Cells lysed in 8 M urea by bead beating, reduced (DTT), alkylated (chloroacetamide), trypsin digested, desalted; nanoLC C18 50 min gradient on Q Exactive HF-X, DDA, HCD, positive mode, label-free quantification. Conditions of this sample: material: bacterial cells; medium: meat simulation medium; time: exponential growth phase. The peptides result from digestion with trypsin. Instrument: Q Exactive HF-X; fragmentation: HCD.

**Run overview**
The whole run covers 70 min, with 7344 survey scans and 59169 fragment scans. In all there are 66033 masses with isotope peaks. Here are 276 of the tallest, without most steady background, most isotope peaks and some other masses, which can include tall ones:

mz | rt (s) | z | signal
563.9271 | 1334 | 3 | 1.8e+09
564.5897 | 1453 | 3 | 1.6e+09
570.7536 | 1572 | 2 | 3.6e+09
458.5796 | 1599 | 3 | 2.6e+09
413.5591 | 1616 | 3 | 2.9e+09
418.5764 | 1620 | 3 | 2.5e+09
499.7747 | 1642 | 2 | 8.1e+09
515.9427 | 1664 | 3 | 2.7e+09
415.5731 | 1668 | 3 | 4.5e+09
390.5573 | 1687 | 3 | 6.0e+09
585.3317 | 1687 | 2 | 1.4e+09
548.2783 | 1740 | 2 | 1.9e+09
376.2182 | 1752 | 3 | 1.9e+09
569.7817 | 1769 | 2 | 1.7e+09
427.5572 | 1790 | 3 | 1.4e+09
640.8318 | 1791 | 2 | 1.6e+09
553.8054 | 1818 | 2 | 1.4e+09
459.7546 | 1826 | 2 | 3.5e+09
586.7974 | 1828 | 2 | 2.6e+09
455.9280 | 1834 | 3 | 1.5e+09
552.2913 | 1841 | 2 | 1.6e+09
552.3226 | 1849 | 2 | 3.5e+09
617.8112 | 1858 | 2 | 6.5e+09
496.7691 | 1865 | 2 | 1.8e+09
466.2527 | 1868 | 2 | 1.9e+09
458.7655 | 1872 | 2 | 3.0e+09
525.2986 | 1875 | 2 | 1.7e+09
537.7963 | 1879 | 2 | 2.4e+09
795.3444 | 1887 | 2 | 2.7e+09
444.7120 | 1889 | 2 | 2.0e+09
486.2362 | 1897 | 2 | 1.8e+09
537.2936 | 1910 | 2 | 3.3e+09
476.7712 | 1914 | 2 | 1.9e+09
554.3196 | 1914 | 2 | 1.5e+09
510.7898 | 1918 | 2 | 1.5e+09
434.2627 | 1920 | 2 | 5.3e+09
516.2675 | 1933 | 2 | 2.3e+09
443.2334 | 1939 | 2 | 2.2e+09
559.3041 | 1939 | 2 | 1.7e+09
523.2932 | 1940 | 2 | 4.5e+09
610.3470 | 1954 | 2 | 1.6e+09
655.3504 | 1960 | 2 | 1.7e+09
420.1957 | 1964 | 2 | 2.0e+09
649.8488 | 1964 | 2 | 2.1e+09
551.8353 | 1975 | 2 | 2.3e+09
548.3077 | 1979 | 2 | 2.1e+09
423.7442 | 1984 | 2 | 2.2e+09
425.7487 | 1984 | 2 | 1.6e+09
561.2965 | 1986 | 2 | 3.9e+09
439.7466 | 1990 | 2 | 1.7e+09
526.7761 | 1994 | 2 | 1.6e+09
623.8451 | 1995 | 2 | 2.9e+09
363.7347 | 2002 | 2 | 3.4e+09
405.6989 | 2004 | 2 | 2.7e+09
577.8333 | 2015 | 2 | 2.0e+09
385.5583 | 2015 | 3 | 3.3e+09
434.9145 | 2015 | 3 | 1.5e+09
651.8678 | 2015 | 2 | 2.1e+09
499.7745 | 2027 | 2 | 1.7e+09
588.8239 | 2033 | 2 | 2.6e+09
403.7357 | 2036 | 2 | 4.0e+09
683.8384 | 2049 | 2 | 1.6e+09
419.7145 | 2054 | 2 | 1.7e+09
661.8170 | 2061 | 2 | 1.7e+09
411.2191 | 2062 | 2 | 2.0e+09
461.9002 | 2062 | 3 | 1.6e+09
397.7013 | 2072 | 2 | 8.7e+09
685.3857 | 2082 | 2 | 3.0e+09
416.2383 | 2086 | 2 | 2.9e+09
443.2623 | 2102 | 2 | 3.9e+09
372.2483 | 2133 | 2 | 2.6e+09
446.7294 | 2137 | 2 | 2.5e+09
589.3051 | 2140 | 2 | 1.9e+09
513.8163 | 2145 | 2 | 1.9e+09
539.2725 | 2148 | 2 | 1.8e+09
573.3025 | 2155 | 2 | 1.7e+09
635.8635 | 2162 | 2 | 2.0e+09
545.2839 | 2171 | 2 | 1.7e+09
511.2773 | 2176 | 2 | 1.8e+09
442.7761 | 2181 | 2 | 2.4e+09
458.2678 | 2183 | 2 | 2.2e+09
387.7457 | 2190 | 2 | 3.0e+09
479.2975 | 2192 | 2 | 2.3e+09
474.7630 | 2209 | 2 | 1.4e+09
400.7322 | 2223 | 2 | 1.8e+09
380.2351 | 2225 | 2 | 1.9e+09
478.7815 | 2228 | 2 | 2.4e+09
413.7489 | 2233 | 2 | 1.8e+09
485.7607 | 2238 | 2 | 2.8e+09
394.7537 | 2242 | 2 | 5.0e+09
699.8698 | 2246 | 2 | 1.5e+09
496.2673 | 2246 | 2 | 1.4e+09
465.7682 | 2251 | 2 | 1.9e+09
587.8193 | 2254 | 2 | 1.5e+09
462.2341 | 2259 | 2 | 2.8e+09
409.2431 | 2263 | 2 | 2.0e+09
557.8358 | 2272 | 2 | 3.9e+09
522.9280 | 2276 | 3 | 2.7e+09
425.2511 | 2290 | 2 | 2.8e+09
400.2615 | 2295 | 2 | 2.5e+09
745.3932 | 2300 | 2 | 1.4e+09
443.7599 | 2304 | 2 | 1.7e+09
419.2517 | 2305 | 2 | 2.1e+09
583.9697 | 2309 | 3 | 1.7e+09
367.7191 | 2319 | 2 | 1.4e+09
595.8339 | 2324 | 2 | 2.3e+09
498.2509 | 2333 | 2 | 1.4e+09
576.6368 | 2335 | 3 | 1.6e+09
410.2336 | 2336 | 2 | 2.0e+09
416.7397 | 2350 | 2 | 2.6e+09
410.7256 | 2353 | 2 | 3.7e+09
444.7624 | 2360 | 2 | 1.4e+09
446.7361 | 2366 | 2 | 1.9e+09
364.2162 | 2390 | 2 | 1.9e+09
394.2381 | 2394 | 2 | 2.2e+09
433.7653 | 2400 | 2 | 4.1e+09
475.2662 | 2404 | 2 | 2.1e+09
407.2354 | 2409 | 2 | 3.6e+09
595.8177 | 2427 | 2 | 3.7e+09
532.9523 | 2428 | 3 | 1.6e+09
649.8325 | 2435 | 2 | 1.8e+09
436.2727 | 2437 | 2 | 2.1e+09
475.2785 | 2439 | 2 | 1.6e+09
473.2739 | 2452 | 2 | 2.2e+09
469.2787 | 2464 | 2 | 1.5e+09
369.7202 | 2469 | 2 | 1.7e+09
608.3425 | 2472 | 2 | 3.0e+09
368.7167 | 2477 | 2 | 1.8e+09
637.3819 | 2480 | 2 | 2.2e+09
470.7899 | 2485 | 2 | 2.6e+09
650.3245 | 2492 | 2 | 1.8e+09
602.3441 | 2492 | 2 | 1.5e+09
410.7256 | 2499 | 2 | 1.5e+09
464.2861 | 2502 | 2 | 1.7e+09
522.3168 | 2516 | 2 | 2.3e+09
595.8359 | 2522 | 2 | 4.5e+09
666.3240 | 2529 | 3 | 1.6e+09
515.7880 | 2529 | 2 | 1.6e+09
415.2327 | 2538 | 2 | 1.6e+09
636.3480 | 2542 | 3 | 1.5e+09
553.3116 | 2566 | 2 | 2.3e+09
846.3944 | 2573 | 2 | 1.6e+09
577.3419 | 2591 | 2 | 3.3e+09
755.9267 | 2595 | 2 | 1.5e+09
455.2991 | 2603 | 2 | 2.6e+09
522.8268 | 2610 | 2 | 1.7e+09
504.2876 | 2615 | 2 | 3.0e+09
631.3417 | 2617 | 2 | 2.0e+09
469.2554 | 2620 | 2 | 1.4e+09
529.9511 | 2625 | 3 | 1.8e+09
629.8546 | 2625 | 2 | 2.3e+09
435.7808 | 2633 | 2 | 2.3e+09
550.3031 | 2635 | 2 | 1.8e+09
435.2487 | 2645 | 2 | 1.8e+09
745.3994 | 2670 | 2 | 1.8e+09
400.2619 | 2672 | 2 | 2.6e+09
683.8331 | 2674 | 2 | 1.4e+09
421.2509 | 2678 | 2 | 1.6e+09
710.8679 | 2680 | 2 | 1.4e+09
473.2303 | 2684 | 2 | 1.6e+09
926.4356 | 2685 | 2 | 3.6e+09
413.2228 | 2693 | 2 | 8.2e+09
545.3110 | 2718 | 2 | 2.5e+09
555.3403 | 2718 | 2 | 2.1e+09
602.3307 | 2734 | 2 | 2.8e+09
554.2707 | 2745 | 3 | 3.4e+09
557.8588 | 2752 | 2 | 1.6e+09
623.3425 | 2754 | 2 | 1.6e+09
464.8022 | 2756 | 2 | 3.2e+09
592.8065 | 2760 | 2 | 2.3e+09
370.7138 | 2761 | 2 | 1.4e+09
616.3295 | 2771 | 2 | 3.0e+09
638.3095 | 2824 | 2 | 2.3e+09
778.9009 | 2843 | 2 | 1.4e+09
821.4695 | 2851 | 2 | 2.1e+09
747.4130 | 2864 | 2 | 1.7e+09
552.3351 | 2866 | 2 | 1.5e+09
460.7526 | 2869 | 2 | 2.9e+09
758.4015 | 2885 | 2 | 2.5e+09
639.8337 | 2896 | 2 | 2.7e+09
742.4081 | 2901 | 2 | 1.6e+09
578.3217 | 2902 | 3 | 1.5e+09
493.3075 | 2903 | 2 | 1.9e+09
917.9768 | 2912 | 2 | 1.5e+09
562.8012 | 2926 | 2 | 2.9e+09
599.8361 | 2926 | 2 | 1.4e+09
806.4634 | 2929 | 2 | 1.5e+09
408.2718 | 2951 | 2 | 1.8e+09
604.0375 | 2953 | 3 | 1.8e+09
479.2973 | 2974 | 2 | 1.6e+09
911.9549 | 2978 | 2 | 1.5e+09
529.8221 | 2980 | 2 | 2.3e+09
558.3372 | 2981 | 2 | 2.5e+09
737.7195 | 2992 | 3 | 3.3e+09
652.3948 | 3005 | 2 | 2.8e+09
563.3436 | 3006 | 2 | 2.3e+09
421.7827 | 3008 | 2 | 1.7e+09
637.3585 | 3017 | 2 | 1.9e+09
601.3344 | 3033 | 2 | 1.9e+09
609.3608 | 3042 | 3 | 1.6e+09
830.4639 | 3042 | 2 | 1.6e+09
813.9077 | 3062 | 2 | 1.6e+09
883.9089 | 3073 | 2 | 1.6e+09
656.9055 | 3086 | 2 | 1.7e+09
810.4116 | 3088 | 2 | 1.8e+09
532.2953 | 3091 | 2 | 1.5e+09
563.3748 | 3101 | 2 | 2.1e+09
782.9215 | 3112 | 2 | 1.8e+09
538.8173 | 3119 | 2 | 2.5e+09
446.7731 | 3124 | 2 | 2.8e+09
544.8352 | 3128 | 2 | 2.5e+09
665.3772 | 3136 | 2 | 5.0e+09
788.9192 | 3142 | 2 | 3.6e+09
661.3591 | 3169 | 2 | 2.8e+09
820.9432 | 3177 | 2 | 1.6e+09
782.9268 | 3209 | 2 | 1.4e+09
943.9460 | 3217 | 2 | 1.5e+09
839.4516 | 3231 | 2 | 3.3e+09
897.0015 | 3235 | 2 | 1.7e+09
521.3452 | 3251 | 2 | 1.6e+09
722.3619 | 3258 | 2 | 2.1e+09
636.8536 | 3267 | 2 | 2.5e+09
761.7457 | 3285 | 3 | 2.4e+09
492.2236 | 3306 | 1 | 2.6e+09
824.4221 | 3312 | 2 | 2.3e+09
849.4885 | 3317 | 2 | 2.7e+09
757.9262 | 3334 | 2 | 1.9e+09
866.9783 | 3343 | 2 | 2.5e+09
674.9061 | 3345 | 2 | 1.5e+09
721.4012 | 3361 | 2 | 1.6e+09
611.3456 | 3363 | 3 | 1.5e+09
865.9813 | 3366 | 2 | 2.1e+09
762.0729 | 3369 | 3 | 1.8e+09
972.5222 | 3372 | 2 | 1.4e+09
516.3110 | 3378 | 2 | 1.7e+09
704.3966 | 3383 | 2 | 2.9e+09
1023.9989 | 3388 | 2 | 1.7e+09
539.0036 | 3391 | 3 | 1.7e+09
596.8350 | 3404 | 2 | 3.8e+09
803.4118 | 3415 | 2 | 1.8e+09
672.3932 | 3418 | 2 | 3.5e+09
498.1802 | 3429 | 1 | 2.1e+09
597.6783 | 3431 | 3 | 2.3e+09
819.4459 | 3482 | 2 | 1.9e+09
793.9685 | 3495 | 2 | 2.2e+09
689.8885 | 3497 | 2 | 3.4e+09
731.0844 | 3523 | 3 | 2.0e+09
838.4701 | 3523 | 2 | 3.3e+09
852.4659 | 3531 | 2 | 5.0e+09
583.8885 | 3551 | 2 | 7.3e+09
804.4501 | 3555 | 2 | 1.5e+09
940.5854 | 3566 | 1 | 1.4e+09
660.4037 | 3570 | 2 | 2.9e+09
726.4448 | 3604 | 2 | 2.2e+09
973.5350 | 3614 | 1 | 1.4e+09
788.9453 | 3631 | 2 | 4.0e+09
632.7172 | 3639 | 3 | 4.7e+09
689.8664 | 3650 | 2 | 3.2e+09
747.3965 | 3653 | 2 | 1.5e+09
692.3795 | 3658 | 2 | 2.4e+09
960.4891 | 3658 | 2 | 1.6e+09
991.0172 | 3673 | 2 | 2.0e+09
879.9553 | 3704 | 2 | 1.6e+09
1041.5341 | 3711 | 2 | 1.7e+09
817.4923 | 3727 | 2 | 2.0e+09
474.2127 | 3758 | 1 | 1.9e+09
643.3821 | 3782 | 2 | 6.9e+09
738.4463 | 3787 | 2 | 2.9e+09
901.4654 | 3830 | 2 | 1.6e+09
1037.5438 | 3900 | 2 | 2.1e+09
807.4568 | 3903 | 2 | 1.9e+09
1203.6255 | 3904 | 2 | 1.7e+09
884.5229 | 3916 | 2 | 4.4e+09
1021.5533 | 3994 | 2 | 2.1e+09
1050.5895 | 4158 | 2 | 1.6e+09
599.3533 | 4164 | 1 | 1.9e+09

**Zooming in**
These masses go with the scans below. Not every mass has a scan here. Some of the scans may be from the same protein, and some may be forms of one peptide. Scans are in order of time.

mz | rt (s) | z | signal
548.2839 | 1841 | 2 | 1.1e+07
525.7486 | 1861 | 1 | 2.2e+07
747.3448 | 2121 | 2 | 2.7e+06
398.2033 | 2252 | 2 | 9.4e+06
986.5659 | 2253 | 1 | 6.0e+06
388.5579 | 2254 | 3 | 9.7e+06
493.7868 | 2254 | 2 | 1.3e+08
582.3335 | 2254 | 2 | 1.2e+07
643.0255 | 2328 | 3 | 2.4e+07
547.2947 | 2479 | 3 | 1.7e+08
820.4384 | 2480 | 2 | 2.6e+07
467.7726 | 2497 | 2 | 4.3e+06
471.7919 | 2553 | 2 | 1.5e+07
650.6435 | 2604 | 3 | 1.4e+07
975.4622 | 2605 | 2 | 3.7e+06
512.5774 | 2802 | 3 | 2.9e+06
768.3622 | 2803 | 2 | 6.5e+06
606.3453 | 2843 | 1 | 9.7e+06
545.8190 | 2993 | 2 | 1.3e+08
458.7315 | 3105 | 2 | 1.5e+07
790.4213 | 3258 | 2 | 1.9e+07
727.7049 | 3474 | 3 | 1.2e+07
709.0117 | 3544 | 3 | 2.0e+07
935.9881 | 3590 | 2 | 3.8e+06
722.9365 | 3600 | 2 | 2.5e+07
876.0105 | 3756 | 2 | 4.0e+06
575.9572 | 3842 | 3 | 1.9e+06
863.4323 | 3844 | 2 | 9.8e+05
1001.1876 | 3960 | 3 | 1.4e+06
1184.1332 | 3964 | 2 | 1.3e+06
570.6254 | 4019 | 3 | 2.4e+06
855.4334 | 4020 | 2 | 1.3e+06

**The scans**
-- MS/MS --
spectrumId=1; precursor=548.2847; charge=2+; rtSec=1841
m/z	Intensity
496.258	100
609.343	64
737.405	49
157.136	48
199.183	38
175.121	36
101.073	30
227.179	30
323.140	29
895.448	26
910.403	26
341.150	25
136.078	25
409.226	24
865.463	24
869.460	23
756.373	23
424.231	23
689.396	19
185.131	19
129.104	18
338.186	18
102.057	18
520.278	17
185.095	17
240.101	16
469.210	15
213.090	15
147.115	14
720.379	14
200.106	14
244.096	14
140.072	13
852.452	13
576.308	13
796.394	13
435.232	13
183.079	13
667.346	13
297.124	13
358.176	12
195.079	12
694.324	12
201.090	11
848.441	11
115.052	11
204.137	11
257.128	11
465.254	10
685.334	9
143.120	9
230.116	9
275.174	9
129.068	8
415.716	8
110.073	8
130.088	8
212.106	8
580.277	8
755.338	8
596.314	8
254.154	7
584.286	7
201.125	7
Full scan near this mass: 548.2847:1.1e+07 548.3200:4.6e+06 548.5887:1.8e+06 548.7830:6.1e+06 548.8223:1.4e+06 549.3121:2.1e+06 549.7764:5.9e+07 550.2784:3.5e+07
Fragment ions: [(175.121, "y1 +R"), (338.186, "y2 +Y"), (409.226, "y3 +A"), (496.258, "y4 +S"), (609.343, "y5 +L"), (737.405, "y6 +Q"), (865.463, "y7 +Q"), (720.379, "y6-NH3"), (848.441, "y7-NH3"), (424.231, "y7-H2O++"), (213.090, "b2-H2O"), (341.150, "b3-H2O"), (469.210, "b4-H2O"), (102.057, "a1"), (358.176, "int. TQQ"), (435.232, "int. LSAY"), (101.073, "imm. Q"), (136.078, "imm. Y")]
Plausible peptides:
- ETQQLSAYR, probability 99%

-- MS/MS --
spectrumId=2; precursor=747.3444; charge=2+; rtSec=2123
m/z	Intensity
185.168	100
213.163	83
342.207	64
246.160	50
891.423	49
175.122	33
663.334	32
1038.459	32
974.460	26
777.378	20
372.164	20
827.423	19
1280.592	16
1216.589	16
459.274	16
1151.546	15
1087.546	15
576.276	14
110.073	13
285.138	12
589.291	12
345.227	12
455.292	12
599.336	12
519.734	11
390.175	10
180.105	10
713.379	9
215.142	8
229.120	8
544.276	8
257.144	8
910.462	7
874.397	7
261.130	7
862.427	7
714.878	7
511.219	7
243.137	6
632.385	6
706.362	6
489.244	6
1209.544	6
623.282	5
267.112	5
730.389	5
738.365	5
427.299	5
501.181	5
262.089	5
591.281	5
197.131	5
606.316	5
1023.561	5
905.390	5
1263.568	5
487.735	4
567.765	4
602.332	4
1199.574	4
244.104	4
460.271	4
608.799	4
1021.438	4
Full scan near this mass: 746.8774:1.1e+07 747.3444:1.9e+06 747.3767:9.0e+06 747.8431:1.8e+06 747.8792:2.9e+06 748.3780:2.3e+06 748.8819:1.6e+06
Fragment ions: no assignments
Plausible peptides: no confident match

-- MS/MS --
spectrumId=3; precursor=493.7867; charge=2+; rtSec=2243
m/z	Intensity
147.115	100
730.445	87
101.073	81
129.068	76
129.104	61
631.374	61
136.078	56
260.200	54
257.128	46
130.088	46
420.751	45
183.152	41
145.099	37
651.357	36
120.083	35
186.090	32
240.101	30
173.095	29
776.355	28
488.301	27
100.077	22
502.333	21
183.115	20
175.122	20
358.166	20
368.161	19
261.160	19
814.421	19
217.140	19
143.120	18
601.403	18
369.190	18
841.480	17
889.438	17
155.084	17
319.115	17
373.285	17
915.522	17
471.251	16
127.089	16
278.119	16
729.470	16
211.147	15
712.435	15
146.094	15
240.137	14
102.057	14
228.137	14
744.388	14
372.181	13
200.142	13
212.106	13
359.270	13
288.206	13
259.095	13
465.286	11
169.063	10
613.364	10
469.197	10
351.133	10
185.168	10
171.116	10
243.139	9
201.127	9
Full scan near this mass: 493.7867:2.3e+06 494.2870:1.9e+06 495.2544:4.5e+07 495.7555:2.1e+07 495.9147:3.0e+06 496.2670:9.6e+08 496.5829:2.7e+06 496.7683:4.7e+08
Fragment ions: [(147.115, "y1 +K"), (260.200, "y2 +I"), (373.285, "y3 +I"), (502.333, "y4 +E"), (631.374, "y5 +E"), (730.445, "y6 +V"), (915.522, "y8 +GQ"), (129.068, "b2 +AG"), (257.128, "b3 +Q"), (129.104, "y1-H2O"), (130.088, "y1-NH3"), (613.364, "y5-H2O"), (712.435, "y6-H2O"), (841.480, "y7-NH3"), (420.751, "y7-H2O++"), (240.101, "b3-NH3"), (101.073, "a2"), (186.090, "int. GQ"), (200.142, "int. QV-CO"), (228.137, "int. QV"), (243.139, "int. EI"), (259.095, "int. EE"), (358.166, "int. VEE"), (372.181, "int. EEI"), (471.251, "int. VEEI"), (102.057, "imm. E")]
Plausible peptides:
- AGQVEEIIK, probability 99%

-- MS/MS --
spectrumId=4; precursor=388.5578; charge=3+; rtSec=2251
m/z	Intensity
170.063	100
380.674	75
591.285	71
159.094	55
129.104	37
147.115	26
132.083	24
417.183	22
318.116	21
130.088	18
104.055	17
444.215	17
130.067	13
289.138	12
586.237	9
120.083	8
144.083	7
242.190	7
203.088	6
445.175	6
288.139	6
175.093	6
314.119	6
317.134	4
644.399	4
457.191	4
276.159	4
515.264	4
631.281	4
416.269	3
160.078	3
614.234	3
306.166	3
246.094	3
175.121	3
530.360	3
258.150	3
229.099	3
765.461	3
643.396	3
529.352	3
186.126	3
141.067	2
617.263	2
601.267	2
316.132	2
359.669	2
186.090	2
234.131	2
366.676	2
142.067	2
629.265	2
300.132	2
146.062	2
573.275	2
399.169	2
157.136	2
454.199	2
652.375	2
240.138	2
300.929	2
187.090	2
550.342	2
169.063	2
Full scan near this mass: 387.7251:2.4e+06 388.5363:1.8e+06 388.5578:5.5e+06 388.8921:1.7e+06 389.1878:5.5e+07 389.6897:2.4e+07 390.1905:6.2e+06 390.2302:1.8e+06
Fragment ions: [(147.115, "y1 +K"), (652.375, "y5"), (765.461, "y6 +L"), (186.090, "b2 +AN"), (300.132, "b3 +N"), (129.104, "y1-H2O"), (130.088, "y1-NH3"), (169.063, "b2-NH3")]
Plausible peptides:
- ANNVLDKYVK, probability 90%

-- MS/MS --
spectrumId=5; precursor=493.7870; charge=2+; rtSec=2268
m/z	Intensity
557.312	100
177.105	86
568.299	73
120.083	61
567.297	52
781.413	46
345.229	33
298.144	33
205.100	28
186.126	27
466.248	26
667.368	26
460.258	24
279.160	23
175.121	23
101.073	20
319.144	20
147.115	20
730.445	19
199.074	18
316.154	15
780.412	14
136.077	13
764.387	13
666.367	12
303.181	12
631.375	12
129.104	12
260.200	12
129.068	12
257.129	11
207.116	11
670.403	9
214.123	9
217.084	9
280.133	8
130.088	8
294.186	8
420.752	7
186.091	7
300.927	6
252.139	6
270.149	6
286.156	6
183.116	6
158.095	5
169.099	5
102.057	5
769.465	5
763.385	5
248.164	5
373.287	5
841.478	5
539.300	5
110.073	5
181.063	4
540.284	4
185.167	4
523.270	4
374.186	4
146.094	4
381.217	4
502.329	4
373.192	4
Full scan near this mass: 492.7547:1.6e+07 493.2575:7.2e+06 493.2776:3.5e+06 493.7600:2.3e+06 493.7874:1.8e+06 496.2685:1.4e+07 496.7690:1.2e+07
The same precursor as scan 3 and at about the same time. Shared peaks include scan 3's b2, b3, y1, y2, y3, y4, y5 and y6.
Fragment ions: [(147.115, "y1 +K"), (260.200, "y2 +I"), (373.287, "y3 +I"), (502.329, "y4 +E"), (631.375, "y5 +E"), (730.445, "y6 +V"), (129.068, "b2 +AG"), (257.129, "b3 +Q"), (129.104, "y1-H2O"), (130.088, "y1-NH3"), (841.478, "y7-NH3"), (420.752, "y7-H2O++"), (101.073, "a2"), (102.057, "imm. E")]
Plausible peptides:
- AGQVEEIIK, probability 90%
Another precursor seems to contribute: GFNVTYGAR, 2+, precursor 492.75. Ions: y1 175.121, b2 205.100, y3 303.181, b3 319.144, y4 466.248, y5 567.297, y6 666.367, y7 780.412

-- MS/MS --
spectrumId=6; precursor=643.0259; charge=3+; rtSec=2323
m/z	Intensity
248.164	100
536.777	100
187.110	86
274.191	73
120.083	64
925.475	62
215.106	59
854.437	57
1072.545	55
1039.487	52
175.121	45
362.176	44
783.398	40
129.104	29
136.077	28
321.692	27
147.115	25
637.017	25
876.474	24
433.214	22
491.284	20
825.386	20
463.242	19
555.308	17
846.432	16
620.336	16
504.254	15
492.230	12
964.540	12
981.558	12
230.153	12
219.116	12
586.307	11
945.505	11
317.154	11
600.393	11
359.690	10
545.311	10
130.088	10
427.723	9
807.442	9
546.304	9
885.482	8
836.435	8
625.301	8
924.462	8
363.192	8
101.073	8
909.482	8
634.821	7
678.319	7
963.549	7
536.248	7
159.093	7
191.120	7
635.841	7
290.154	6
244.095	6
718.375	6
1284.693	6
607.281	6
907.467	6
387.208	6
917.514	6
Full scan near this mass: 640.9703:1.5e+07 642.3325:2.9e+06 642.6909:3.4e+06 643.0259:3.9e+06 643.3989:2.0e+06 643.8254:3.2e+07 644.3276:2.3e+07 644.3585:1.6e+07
Fragment ions: no assignments
Plausible peptides: unknown

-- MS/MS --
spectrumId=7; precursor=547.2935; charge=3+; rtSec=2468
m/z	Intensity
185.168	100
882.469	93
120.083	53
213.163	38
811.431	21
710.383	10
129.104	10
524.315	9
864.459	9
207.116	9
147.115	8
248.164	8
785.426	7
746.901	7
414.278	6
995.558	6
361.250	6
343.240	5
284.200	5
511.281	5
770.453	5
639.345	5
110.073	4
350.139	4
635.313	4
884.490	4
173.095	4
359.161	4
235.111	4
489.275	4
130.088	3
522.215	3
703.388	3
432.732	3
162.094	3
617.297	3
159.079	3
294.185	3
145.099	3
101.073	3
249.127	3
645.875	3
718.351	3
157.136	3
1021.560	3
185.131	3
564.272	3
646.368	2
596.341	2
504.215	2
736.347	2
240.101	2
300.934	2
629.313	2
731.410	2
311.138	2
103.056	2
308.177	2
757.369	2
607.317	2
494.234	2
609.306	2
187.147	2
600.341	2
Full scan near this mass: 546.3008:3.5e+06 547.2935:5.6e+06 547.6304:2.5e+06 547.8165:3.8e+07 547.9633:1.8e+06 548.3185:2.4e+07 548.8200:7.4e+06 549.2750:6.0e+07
Fragment ions: [(147.115, "y1 +K"), (343.240, "y3 +PV"), (414.278, "y4 +A"), (600.341, "y6 +AD"), (785.426, "y8 +GQ"), (884.490, "y9 +V"), (1021.560, "y10 +H"), (511.281, "y10++"), (596.341, "y12++ +GL"), (645.875, "y13++ +V"), (703.388, "y14++ +D"), (746.901, "y15++ +S"), (235.111, "b2 +FS"), (350.139, "b3 +D"), (129.104, "y1-H2O"), (130.088, "y1-NH3"), (710.383, "y7-H2O"), (207.116, "a2"), (308.177, "int. GLH"), (359.161, "int. SDVG"), (101.073, "imm. Q"), (110.073, "imm. H"), (120.083, "imm. F")]
Plausible peptides:
- FSDVGLHVGQADAPVK, probability 99%

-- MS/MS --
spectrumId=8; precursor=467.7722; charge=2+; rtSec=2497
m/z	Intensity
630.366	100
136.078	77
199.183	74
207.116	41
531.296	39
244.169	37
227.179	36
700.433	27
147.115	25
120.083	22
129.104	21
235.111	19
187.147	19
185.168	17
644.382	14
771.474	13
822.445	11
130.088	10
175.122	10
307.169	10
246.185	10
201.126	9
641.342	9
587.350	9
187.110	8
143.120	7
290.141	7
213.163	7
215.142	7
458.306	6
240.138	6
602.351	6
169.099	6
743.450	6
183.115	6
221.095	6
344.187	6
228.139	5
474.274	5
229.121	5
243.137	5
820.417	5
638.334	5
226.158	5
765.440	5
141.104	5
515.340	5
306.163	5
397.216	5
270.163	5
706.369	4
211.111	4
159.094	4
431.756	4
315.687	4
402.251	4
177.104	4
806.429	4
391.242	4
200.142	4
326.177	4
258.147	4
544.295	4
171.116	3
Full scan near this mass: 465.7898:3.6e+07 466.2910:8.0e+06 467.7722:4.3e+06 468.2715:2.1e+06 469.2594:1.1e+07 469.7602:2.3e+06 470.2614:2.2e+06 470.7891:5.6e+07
Fragment ions: [(147.115, "y1 +K"), (244.169, "y2 +P"), (458.306, "y4 +TL"), (587.350, "y5 +E"), (700.433, "y6 +L"), (771.474, "y7 +A"), (235.111, "b2 +YA"), (129.104, "y1-H2O"), (130.088, "y1-NH3"), (226.158, "y2-H2O"), (207.116, "a2"), (326.177, "int. LET-H2O"), (344.187, "int. LET"), (136.078, "imm. Y")]
Plausible peptides:
- YALETLPK, probability 99%

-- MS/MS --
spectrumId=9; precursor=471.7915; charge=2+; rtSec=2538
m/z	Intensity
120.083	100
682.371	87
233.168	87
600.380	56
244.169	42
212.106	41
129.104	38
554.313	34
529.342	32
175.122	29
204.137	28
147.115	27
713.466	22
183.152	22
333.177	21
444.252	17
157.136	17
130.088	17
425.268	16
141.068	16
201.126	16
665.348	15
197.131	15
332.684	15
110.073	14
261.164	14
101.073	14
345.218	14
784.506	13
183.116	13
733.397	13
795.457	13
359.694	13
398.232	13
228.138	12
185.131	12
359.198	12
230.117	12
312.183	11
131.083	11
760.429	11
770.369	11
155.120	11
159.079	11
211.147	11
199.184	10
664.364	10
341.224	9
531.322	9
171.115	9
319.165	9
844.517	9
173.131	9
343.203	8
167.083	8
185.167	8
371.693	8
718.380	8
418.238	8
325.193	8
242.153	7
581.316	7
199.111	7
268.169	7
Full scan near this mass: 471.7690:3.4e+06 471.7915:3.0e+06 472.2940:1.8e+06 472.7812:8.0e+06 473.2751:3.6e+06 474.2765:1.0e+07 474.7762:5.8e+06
Fragment ions: [(147.115, "y1 +K"), (244.169, "y2 +P"), (345.218, "y3 +T"), (529.342, "y5 +AL"), (600.380, "y6 +A"), (713.466, "y7 +L"), (784.506, "y8 +A"), (159.079, "b2 +GT"), (230.117, "b3 +A"), (343.203, "b4 +L"), (129.104, "y1-H2O"), (130.088, "y1-NH3"), (141.068, "b2-H2O"), (212.106, "b3-H2O"), (325.193, "b4-H2O"), (131.083, "a2")]
Plausible peptides:
- GTALAALTPK, probability 99%

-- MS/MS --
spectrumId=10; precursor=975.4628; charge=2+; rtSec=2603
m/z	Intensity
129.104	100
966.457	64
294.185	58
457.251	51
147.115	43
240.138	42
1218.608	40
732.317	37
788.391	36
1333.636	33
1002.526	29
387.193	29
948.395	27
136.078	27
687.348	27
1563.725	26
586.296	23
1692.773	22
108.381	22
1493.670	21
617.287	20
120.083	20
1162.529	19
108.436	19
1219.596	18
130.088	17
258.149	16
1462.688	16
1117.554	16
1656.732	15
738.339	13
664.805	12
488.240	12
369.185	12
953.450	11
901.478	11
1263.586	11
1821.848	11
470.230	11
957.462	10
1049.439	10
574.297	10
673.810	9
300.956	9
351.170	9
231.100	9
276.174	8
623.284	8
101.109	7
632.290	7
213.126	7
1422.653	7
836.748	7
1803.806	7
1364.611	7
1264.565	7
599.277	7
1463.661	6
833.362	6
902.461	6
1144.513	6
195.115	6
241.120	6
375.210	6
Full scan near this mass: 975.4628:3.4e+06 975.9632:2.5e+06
Fragment ions: [(147.115, "y1 +K"), (294.185, "y2 +F"), (457.251, "y3 +Y"), (586.296, "y4 +E"), (687.348, "y5 +T"), (788.391, "y6 +T"), (901.478, "y7 +L"), (1002.526, "y8 +T"), (1117.554, "y9 +D"), (1218.608, "y10 +T"), (1333.636, "y11 +D"), (1462.688, "y12 +E"), (1563.725, "y13 +T"), (1692.773, "y14 +E"), (258.149, "b2 +KE"), (387.193, "b3 +E"), (488.240, "b4 +T"), (617.287, "b5 +E"), (732.317, "b6 +D"), (833.362, "b7 +T"), (948.395, "b8 +D"), (1049.439, "b9 +T"), (1162.529, "b10 +L"), (1263.586, "b11 +T"), (632.290, "b11++"), (1364.611, "b12 +T"), (1493.670, "b13 +E"), (1656.732, "b14 +Y"), (1803.806, "b15 +F"), (129.104, "y1-H2O"), (130.088, "y1-NH3"), (276.174, "y2-H2O"), (240.138, "b2-H2O"), (241.120, "b2-NH3"), (369.185, "b3-H2O"), (470.230, "b4-H2O"), (599.277, "b5-H2O"), (1144.513, "b10-H2O"), (623.284, "b11-H2O++"), (673.810, "b12-H2O++"), (738.339, "b13-H2O++"), (101.109, "a1"), (966.457, "precursor-H2O++"), (231.100, "int. ET"), (120.083, "imm. F"), (136.078, "imm. Y")]
Plausible peptides:
- KEETEDTDTLTTEYFK, probability 99%

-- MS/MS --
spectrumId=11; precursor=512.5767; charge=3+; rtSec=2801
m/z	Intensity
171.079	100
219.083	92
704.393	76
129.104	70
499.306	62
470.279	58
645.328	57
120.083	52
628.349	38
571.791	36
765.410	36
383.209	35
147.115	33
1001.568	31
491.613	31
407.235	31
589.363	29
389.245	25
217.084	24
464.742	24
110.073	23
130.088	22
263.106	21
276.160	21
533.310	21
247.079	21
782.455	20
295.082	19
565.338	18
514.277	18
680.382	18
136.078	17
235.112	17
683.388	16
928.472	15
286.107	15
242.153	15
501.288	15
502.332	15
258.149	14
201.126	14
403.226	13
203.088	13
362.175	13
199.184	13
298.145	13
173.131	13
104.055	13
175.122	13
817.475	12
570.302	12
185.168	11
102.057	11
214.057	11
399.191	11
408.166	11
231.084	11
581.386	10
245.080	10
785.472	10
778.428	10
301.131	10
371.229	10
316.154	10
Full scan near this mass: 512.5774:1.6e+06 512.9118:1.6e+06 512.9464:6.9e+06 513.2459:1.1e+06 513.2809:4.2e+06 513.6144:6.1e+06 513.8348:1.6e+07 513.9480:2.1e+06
Fragment ions: [(175.122, "y1 +R"), (499.306, "y4 +PIN"), (628.349, "y5 +E"), (765.410, "y6 +H"), (383.209, "y6++"), (928.472, "y7 +Y"), (464.742, "y7++"), (514.277, "y8++ +V"), (571.791, "y9++ +D"), (645.328, "y10++ +F"), (247.079, "b2 +DM"), (219.083, "a2"), (362.175, "int. FDV"), (102.057, "imm. E"), (104.055, "imm. M"), (110.073, "imm. H"), (120.083, "imm. F"), (136.078, "imm. Y")]
Plausible peptides:
- DMFDVYHEPINR, probability 99%
Another precursor seems to contribute: M[+15.9949]M[+15.9949]IKPSIDSLLEK, 3+, precursor 512.95. Ions: y1 147.115, y2 276.160, b2 295.082, y3 389.245, b3 408.166, y4 502.332, y5 589.363, y6 704.393, y7 817.475, y9 1001.568

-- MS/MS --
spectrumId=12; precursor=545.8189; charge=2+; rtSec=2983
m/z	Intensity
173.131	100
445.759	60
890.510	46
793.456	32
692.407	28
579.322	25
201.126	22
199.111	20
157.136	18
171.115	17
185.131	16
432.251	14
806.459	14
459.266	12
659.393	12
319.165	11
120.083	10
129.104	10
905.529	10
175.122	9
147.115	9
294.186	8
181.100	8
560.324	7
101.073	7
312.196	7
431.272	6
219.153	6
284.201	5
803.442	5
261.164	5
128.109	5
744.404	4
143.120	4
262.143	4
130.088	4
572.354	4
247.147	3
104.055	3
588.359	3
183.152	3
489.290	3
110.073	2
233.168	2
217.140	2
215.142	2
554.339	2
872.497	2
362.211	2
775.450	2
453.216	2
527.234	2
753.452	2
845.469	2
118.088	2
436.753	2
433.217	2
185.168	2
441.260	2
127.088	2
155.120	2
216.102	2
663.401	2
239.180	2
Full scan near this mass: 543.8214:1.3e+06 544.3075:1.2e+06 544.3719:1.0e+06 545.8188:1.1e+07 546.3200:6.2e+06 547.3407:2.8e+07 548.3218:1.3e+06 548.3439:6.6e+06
Fragment ions: [(147.115, "y1 +K"), (262.143, "y2 +D"), (319.165, "y3 +G"), (432.251, "y4 +I"), (579.322, "y5 +F"), (692.407, "y6 +I"), (793.456, "y7 +T"), (890.510, "y8 +P"), (445.759, "y8++"), (201.126, "b2 +TV"), (129.104, "y1-H2O"), (130.088, "y1-NH3"), (775.450, "y7-H2O"), (872.497, "y8-H2O"), (436.753, "y8-H2O++"), (173.131, "a2"), (143.120, "int. IG-CO"), (171.115, "int. IG"), (181.100, "int. PT-H2O"), (199.111, "int. PT"), (215.142, "int. TI"), (233.168, "int. IF-CO"), (261.164, "int. IF"), (294.186, "int. PTI-H2O"), (312.196, "int. PTI"), (362.211, "int. TIF"), (433.217, "int. FIGD"), (459.266, "int. PTIF"), (572.354, "int. PTIFI"), (120.083, "imm. F")]
Plausible peptides:
- TVPTIFIGDK, probability 99%
Another precursor seems to contribute: AIVFVNTIGR, 2+, precursor 545.33. Ions: y1 175.122, b2 185.131, b3 284.201, b4 431.272, y5 560.324, y6 659.393, y7 806.459, y8 905.529

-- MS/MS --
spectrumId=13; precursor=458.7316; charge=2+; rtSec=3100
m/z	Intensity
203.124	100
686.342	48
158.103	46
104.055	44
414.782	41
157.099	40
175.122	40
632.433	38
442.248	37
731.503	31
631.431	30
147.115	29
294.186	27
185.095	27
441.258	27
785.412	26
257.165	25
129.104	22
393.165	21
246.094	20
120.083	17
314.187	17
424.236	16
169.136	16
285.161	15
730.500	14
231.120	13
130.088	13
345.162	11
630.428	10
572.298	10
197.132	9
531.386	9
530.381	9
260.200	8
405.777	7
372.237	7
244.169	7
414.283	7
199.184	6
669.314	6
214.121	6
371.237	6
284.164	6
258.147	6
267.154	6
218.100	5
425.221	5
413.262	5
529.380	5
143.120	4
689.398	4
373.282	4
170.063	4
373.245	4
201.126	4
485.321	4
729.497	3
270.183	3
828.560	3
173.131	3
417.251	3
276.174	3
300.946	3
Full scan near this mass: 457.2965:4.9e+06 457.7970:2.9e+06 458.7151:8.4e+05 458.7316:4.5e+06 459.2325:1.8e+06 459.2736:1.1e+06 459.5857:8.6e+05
Fragment ions: [(147.115, "y1 +K"), (294.186, "y2 +F"), (441.258, "y3 +F"), (572.298, "y4 +M"), (686.342, "y5 +N"), (785.412, "y6 +V"), (231.120, "b2 +MV"), (345.162, "b3 +N"), (129.104, "y1-H2O"), (130.088, "y1-NH3"), (276.174, "y2-H2O"), (669.314, "y5-NH3"), (203.124, "a2"), (393.165, "int. NMF"), (104.055, "imm. M"), (120.083, "imm. F")]
Plausible peptides:
- MVNMFFK, probability 99%

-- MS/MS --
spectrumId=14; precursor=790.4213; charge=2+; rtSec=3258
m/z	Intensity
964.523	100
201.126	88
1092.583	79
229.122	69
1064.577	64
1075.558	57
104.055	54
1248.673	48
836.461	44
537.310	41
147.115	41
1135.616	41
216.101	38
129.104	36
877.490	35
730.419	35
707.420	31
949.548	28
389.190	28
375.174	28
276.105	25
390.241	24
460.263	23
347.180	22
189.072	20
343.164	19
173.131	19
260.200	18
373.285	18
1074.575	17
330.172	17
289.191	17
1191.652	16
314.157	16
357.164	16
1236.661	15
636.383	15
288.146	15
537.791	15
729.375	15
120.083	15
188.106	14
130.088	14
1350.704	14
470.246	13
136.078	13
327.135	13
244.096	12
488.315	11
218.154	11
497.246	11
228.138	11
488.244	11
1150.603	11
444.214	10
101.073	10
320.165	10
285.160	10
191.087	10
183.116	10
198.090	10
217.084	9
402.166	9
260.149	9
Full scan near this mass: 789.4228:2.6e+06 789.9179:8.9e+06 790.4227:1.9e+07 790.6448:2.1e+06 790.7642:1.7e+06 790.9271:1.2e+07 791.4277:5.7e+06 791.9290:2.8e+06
Fragment ions: [(147.115, "y1 +K"), (260.200, "y2 +L"), (373.285, "y3 +L"), (488.315, "y4 +D"), (730.419, "y6 +NQ"), (877.490, "y7 +F"), (964.523, "y8 +S"), (1092.583, "y9 +Q"), (1191.652, "y10 +V"), (1248.673, "y11 +G"), (201.126, "b2 +LS"), (389.190, "b4 +MG"), (129.104, "y1-H2O"), (130.088, "y1-NH3"), (1074.575, "y9-H2O"), (1075.558, "y9-NH3"), (537.791, "y9-H2O++"), (183.116, "b2-H2O"), (314.157, "b3-H2O"), (470.246, "b5-H2O"), (173.131, "a2"), (188.106, "int. QS-CO"), (189.072, "int. MG"), (198.090, "int. QS-H2O"), (216.101, "int. QS"), (228.138, "int. VQ"), (229.122, "int. DL"), (244.096, "int. QD"), (276.105, "int. SMG"), (285.160, "int. GVQ"), (375.174, "int. SMGV"), (101.073, "imm. Q"), (104.055, "imm. M"), (120.083, "imm. F")]
Plausible peptides:
- LSMGVQSFNQDLLK, probability 99%

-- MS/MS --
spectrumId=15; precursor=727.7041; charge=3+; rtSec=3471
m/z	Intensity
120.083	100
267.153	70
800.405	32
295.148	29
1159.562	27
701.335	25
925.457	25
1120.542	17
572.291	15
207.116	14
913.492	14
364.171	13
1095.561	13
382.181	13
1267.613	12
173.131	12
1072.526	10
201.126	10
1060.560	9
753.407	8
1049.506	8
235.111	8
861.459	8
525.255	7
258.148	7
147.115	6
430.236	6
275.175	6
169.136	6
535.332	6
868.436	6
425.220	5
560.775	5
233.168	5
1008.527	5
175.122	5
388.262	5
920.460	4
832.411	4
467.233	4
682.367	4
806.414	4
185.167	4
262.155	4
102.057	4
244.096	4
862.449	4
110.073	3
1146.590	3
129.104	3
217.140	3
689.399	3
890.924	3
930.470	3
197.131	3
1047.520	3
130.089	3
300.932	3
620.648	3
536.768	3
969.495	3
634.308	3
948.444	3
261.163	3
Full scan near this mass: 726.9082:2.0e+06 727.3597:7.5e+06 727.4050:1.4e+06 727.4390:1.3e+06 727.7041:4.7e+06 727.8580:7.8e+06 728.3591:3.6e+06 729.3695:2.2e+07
Fragment ions: no assignments
Plausible peptides: no peptide assigned

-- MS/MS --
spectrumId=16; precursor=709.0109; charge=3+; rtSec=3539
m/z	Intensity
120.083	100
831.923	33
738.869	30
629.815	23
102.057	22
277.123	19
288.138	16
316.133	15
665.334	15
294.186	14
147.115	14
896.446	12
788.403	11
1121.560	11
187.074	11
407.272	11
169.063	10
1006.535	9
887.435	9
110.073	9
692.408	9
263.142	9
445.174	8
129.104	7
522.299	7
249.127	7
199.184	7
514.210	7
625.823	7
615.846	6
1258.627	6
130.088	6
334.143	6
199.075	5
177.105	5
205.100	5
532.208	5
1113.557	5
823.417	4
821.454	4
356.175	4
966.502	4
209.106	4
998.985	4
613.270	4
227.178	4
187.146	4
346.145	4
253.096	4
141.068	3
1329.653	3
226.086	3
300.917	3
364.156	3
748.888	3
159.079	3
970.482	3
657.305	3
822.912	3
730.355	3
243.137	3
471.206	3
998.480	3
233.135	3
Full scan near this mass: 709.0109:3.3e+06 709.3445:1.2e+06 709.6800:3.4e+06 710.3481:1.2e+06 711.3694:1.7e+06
Fragment ions: [(147.115, "y1 +K"), (294.186, "y2 +F"), (407.272, "y3 +L"), (522.299, "y4 +D"), (692.408, "y6 +GL"), (821.454, "y7 +E"), (1006.535, "y9 +GQ"), (1121.560, "y10 +D"), (1258.627, "y11 +H"), (629.815, "y11++"), (1329.653, "y12 +A"), (665.334, "y12++"), (738.869, "y13++ +F"), (788.403, "y14++ +V"), (831.923, "y15++ +S"), (896.446, "y16++ +E"), (998.480, "y18++ +GF"), (187.074, "b2 +EG"), (334.143, "b3 +F"), (129.104, "y1-H2O"), (130.088, "y1-NH3"), (730.355, "y13-NH3++"), (822.912, "y15-H2O++"), (823.417, "y15-NH3++"), (887.435, "y16-H2O++"), (169.063, "b2-H2O"), (316.133, "b3-H2O"), (445.174, "b4-H2O"), (532.208, "b5-H2O"), (102.057, "a1"), (159.079, "a2"), (177.105, "int. GF-CO"), (205.100, "int. GF"), (209.106, "int. AH"), (249.127, "int. FE-CO"), (253.096, "int. HD"), (277.123, "int. FE"), (346.145, "int. FES-H2O"), (356.175, "int. FAH"), (364.156, "int. FES"), (471.206, "int. FAHD"), (110.073, "imm. H"), (120.083, "imm. F"), (998.985, "y18++ isotope")]
Plausible peptides:
- EGFESVFAHDGQEGLDLFK, probability 99%

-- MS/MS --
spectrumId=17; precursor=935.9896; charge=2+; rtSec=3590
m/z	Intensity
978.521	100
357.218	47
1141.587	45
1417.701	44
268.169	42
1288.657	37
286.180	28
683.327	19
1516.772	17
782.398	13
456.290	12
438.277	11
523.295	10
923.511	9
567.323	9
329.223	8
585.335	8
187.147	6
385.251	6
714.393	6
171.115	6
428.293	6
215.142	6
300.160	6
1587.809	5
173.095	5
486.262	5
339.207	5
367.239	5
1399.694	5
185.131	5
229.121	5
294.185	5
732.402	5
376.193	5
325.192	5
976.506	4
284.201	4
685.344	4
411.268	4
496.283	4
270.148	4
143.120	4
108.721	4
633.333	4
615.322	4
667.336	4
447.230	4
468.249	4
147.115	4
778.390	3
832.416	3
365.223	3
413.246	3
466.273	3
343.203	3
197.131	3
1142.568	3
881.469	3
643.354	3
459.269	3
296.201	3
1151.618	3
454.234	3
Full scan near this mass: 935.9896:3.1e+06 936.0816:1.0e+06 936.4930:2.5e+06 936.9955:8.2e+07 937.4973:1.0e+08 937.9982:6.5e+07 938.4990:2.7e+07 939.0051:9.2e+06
Fragment ions: [(147.115, "y1 +K"), (294.185, "y2 +F"), (923.511, "y8"), (1151.618, "y10 +DI"), (215.142, "b2 +TI"), (197.131, "b2-H2O"), (187.147, "a2")]
Plausible peptides:
- TIENNFDIPQFTVGFK as its M+1 isotope, probability 30%
- another sequence or form, probability 70%

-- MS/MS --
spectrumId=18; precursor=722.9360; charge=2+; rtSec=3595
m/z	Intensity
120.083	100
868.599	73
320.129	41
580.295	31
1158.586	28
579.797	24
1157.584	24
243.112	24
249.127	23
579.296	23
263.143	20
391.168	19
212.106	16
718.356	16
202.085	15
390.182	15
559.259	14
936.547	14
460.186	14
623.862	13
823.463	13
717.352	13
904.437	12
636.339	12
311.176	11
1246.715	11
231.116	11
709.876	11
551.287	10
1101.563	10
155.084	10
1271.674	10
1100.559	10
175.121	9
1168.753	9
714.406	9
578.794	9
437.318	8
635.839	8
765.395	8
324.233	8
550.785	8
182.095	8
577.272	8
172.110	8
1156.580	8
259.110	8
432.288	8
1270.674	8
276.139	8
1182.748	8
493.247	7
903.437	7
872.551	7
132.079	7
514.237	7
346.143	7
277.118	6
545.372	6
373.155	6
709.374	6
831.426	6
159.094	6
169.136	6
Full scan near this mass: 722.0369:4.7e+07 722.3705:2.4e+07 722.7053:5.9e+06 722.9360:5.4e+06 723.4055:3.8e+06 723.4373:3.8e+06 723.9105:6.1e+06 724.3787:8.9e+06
Fragment ions: [(432.288, "y4"), (545.372, "y5 +I"), (868.599, "y8 +PII"), (1168.753, "y11 +SNV"), (277.118, "b2 +EF"), (577.272, "b5 +SNV"), (259.110, "b2-H2O"), (346.143, "b3-H2O"), (460.186, "b4-H2O"), (559.259, "b5-H2O"), (249.127, "a2"), (714.406, "precursor-NH3++"), (311.176, "int. NVP"), (324.233, "int. PII"), (437.318, "int. PIII"), (120.083, "imm. F")]
Plausible peptides:
- EFSNVPIIILTAK, probability 90%

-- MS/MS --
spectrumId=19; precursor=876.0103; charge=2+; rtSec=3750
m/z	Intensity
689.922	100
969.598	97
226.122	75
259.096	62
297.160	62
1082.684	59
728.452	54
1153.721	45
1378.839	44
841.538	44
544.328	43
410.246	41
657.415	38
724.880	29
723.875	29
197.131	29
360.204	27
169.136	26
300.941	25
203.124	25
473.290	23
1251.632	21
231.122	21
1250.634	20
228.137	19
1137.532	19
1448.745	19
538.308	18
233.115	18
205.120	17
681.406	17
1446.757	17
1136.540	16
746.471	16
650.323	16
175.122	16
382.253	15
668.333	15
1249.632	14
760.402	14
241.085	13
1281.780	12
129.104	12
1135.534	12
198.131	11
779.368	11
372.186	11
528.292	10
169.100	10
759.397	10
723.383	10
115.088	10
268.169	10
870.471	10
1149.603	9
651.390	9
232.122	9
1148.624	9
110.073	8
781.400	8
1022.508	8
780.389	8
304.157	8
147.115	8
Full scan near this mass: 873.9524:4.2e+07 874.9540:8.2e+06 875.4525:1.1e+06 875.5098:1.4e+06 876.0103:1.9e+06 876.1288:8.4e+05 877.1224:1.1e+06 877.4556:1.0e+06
Fragment ions: no assignments
Plausible peptides: unknown

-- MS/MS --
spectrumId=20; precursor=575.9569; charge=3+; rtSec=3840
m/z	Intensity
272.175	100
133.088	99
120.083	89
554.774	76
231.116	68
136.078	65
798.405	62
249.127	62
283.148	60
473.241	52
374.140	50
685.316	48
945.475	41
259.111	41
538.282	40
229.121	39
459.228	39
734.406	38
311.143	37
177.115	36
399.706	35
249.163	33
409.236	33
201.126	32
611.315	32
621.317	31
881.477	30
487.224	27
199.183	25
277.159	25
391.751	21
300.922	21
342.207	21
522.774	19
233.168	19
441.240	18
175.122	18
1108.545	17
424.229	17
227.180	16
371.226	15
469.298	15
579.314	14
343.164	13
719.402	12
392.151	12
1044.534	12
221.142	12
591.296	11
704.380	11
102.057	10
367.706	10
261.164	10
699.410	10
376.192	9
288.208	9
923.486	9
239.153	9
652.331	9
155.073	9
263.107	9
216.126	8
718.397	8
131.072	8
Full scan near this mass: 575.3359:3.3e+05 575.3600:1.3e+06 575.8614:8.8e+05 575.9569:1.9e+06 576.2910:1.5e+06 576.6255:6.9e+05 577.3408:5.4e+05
Fragment ions: [(175.122, "y1 +R"), (272.175, "y2 +P"), (409.236, "y3 +H"), (538.282, "y4 +E"), (685.316, "y5 +M[+15.9949]"), (343.164, "y5++"), (798.405, "y6 +L"), (399.706, "y6++"), (945.475, "y7 +F"), (473.241, "y7++"), (1108.545, "y8 +Y"), (554.774, "y8++"), (611.315, "y9++ +L"), (392.151, "b3 +EFD"), (621.317, "y5-CH4SO"), (734.406, "y6-CH4SO"), (367.706, "y6-CH4SO++"), (881.477, "y7-CH4SO"), (441.240, "y7-CH4SO++"), (522.774, "y8-CH4SO++"), (579.314, "y9-CH4SO++"), (259.111, "b2-H2O"), (374.140, "b3-H2O"), (487.224, "b4-H2O"), (102.057, "a1"), (249.127, "a2"), (199.183, "int. LL-CO"), (201.126, "int. DL-CO"), (227.180, "int. LL"), (229.121, "int. DL"), (233.168, "int. FL-CO"), (249.163, "int. LY-CO"), (261.164, "int. FL"), (263.107, "int. FD"), (277.159, "int. LY"), (283.148, "int. YF-CO"), (311.143, "int. YF"), (342.207, "int. DLL"), (376.192, "int. FDL"), (424.229, "int. LYF"), (120.083, "imm. F"), (136.078, "imm. Y")]
Plausible peptides:
- EFDLLYFLM[+15.9949]EHPR, probability 99%

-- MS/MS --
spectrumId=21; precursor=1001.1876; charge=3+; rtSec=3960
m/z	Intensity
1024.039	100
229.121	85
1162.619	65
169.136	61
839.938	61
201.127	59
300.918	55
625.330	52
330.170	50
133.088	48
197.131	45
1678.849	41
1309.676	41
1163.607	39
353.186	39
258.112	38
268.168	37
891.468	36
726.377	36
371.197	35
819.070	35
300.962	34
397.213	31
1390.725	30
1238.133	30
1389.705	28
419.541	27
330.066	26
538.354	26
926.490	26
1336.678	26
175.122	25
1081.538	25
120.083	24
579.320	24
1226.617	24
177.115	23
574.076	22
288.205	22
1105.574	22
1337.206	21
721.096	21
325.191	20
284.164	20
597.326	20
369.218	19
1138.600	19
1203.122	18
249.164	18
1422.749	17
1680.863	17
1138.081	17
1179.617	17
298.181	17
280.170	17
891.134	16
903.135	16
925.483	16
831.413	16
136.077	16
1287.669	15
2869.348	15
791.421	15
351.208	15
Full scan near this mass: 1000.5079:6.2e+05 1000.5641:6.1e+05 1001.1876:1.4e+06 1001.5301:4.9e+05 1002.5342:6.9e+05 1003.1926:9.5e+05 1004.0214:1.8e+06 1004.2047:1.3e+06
Fragment ions: [(175.122, "y1 +R"), (288.205, "y2 +L"), (538.354, "y4 +HI"), (926.490, "y7 +SWD"), (1226.617, "y9 +NW"), (791.421, "y12++ +LNQ"), (1678.849, "y13 +P"), (839.938, "y13++"), (1024.039, "y17++"), (1081.538, "y18++ +D"), (1138.081, "y19++ +L"), (1238.133, "y21++ +AE"), (1287.669, "y22++ +V"), (891.134, "y23+++ +P"), (229.121, "b2 +DL"), (330.170, "b3 +T"), (597.326, "b6 +PVA"), (726.377, "b7 +E"), (1336.678, "y10-H2O"), (831.413, "y13-NH3++"), (579.320, "b6-H2O"), (201.127, "a2"), (268.168, "int. PVA"), (280.170, "int. TPV-H2O"), (298.181, "int. TPV"), (325.191, "int. PLN"), (369.218, "int. TPVA"), (397.213, "int. PVAE"), (891.468, "y23+++ isotope")]
Plausible peptides:
- DLTPVAELDPASLPLNQNWSWDHILR as its M+1 isotope, probability 90%

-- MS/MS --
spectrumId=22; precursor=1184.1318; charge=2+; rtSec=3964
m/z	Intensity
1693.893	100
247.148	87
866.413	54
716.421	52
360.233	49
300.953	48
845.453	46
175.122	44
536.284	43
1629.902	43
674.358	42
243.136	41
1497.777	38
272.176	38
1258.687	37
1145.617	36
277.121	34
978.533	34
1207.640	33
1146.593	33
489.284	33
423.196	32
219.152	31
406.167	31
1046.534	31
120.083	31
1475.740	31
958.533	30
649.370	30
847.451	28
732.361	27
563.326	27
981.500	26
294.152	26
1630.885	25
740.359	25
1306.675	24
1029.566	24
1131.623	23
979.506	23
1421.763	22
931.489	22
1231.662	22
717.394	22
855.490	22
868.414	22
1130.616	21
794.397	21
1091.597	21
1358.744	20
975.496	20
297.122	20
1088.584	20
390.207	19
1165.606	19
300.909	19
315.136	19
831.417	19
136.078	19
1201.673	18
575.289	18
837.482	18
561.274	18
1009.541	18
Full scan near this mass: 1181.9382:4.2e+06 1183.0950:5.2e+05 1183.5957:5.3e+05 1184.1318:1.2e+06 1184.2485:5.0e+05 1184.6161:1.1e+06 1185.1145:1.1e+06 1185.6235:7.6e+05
Fragment ions: [(294.152, "y2 +M[+15.9949]K"), (423.196, "y3 +E"), (536.284, "y4 +L"), (649.370, "y5 +L"), (978.533, "y8 +DTL"), (1497.777, "y12"), (1693.893, "y14 +PV"), (847.451, "y14++"), (247.148, "b2 +VF"), (360.233, "b3 +L"), (489.284, "b4 +E"), (674.358, "b6 +GQ"), (277.121, "y2-NH3"), (406.167, "y3-NH3"), (1629.902, "y14-CH4SO"), (931.489, "y16-NH3++"), (219.152, "a2"), (297.122, "int. EGQ-H2O"), (315.136, "int. EGQ"), (390.207, "int. FLE"), (120.083, "imm. F"), (136.078, "imm. Y")]
Plausible peptides:
- VFLEGQPVDQYIDTLLLEM[+15.9949]K, probability 99%

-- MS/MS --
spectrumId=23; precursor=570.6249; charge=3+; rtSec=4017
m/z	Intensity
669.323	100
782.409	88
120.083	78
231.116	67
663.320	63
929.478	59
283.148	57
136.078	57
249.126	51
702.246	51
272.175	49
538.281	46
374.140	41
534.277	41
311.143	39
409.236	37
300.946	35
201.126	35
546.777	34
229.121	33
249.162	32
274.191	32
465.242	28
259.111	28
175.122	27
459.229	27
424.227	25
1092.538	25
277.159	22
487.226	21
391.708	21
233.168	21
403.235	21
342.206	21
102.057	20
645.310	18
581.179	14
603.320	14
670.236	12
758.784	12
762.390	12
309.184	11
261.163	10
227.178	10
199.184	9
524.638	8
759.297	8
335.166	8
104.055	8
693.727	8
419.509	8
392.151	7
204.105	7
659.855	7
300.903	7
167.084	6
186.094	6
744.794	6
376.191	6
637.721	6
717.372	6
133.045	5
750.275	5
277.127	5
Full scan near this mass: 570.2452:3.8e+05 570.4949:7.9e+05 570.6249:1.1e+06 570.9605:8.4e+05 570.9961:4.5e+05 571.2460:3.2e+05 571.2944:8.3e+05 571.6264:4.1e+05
Compared with scan 20, this peptide measures about 16.00 Da lighter. The peaks in common include scan 20's b3, y1, y2, y3 and y4. Moved by the same mass, divided by the ion's charge: scan 20's y5 to 669.323, y5++ to 335.166, y6 to 782.409, y6++ to 391.708, y7 to 929.478.
Fragment ions: [(175.122, "y1 +R"), (272.175, "y2 +P"), (409.236, "y3 +H"), (538.281, "y4 +E"), (669.323, "y5 +M"), (335.166, "y5++"), (782.409, "y6 +L"), (391.708, "y6++"), (929.478, "y7 +F"), (465.242, "y7++"), (1092.538, "y8 +Y"), (546.777, "y8++"), (603.320, "y9++ +L"), (659.855, "y10++ +L"), (717.372, "y11++ +D"), (392.151, "b3 +EFD"), (259.111, "b2-H2O"), (374.140, "b3-H2O"), (487.226, "b4-H2O"), (102.057, "a1"), (249.126, "a2"), (199.184, "int. LL-CO"), (201.126, "int. DL-CO"), (227.178, "int. LL"), (229.121, "int. DL"), (233.168, "int. FL-CO"), (249.162, "int. LY-CO"), (261.163, "int. FL"), (277.159, "int. LY"), (283.148, "int. YF-CO"), (311.143, "int. YF"), (342.206, "int. DLL"), (376.191, "int. FDL"), (424.227, "int. LYF"), (104.055, "imm. M"), (120.083, "imm. F"), (136.078, "imm. Y")]
Plausible peptides:
- EFDLLYFLMEHPR, probability 99%

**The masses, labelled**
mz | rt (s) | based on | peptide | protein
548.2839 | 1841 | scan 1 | ETQQLSAYR | Cadherin domain-containing protein (A0A1D2LFK6)
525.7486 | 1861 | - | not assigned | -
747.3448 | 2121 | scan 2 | not assigned | -
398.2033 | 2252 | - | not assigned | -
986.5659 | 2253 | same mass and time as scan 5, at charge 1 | AGQVEEIIK | Thioredoxin (A0A1D2L707)
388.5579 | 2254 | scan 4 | ANNVLDKYVK | Thioredoxin (A0A1D2L707)
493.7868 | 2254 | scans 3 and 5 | AGQVEEIIK | Thioredoxin (A0A1D2L707)
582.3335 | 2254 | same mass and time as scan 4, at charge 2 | ANNVLDKYVK | Thioredoxin (A0A1D2L707)
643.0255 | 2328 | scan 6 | not assigned | -
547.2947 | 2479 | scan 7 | FSDVGLHVGQADAPVK | Thioredoxin (A0A1D2L707)
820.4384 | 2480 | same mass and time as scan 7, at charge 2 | FSDVGLHVGQADAPVK | Thioredoxin (A0A1D2L707)
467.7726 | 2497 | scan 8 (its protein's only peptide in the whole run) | YALETLPK | mdxK (rests on one peptide)
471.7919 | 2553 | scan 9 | GTALAALTPK | DNA-binding response regulator (A0A1D2LZ62)
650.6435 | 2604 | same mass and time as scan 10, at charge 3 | KEETEDTDTLTTEYFK | DNA-binding response regulator (A0A1D2LZ62)
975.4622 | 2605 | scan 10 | KEETEDTDTLTTEYFK | DNA-binding response regulator (A0A1D2LZ62)
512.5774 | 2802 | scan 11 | DMFDVYHEPINR | hemN
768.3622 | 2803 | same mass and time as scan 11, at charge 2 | DMFDVYHEPINR | hemN
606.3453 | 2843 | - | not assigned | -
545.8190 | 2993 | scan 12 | TVPTIFIGDK | Thioredoxin (A0A1D2L707)
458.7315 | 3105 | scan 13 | MVNMFFK | DNA-binding response regulator (A0A1D2LZ62)
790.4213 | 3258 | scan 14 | LSMGVQSFNQDLLK | hemN
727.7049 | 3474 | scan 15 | not assigned | -
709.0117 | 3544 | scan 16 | EGFESVFAHDGQEGLDLFK | DNA-binding response regulator (A0A1D2LZ62)
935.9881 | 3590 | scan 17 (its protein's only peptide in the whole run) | TIENNFDIPQFTVGFK as its M+1 isotope (only a guess) | mdxK, if the peptide is right (rests on one peptide)
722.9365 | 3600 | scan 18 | EFSNVPIIILTAK | DNA-binding response regulator (A0A1D2LZ62)
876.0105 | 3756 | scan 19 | not assigned | -
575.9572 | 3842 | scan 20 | EFDLLYFLM[+15.9949]EHPR | DNA-binding response regulator (A0A1D2LZ62)
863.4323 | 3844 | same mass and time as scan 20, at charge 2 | EFDLLYFLM[+15.9949]EHPR | DNA-binding response regulator (A0A1D2LZ62)
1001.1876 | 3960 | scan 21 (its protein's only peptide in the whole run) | DLTPVAELDPASLPLNQNWSWDHILR as its M+1 isotope | mdxK (rests on one peptide)
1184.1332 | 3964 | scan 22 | VFLEGQPVDQYIDTLLLEM[+15.9949]K | hemN
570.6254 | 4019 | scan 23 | EFDLLYFLMEHPR | DNA-binding response regulator (A0A1D2LZ62)
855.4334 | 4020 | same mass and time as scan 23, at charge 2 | EFDLLYFLMEHPR | DNA-binding response regulator (A0A1D2LZ62)

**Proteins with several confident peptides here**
- Scans 3, 4, 5, 7 and 12: 4 peptides of Thioredoxin (CNY62_03225, A0A1D2L707). These scans cover residues 6-21, 40-58 and 140-149 of its 171 residues.
- Scans 8 and 21: 2 peptides of Maltose phosphorylase (mdxK, A0A2X0S1T0). These scans cover residues 508-515 and 562-587 of its 757 residues. Scan 17 may belong here too.
- Scans 9, 10, 13, 16, 18, 20 and 23: 6 peptides of DNA-binding response regulator (CNY62_10000, A0A1D2LZ62). These scans cover residues 15-21, 23-41, 70-82, 126-141 and 153-175 of its 232 residues.
- Scans 11, 14 and 22: 3 peptides of Heme chaperone HemW (hemN, A0A1D2LDX4). These scans cover residues 23-42, 116-129 and 333-344 of its 379 residues.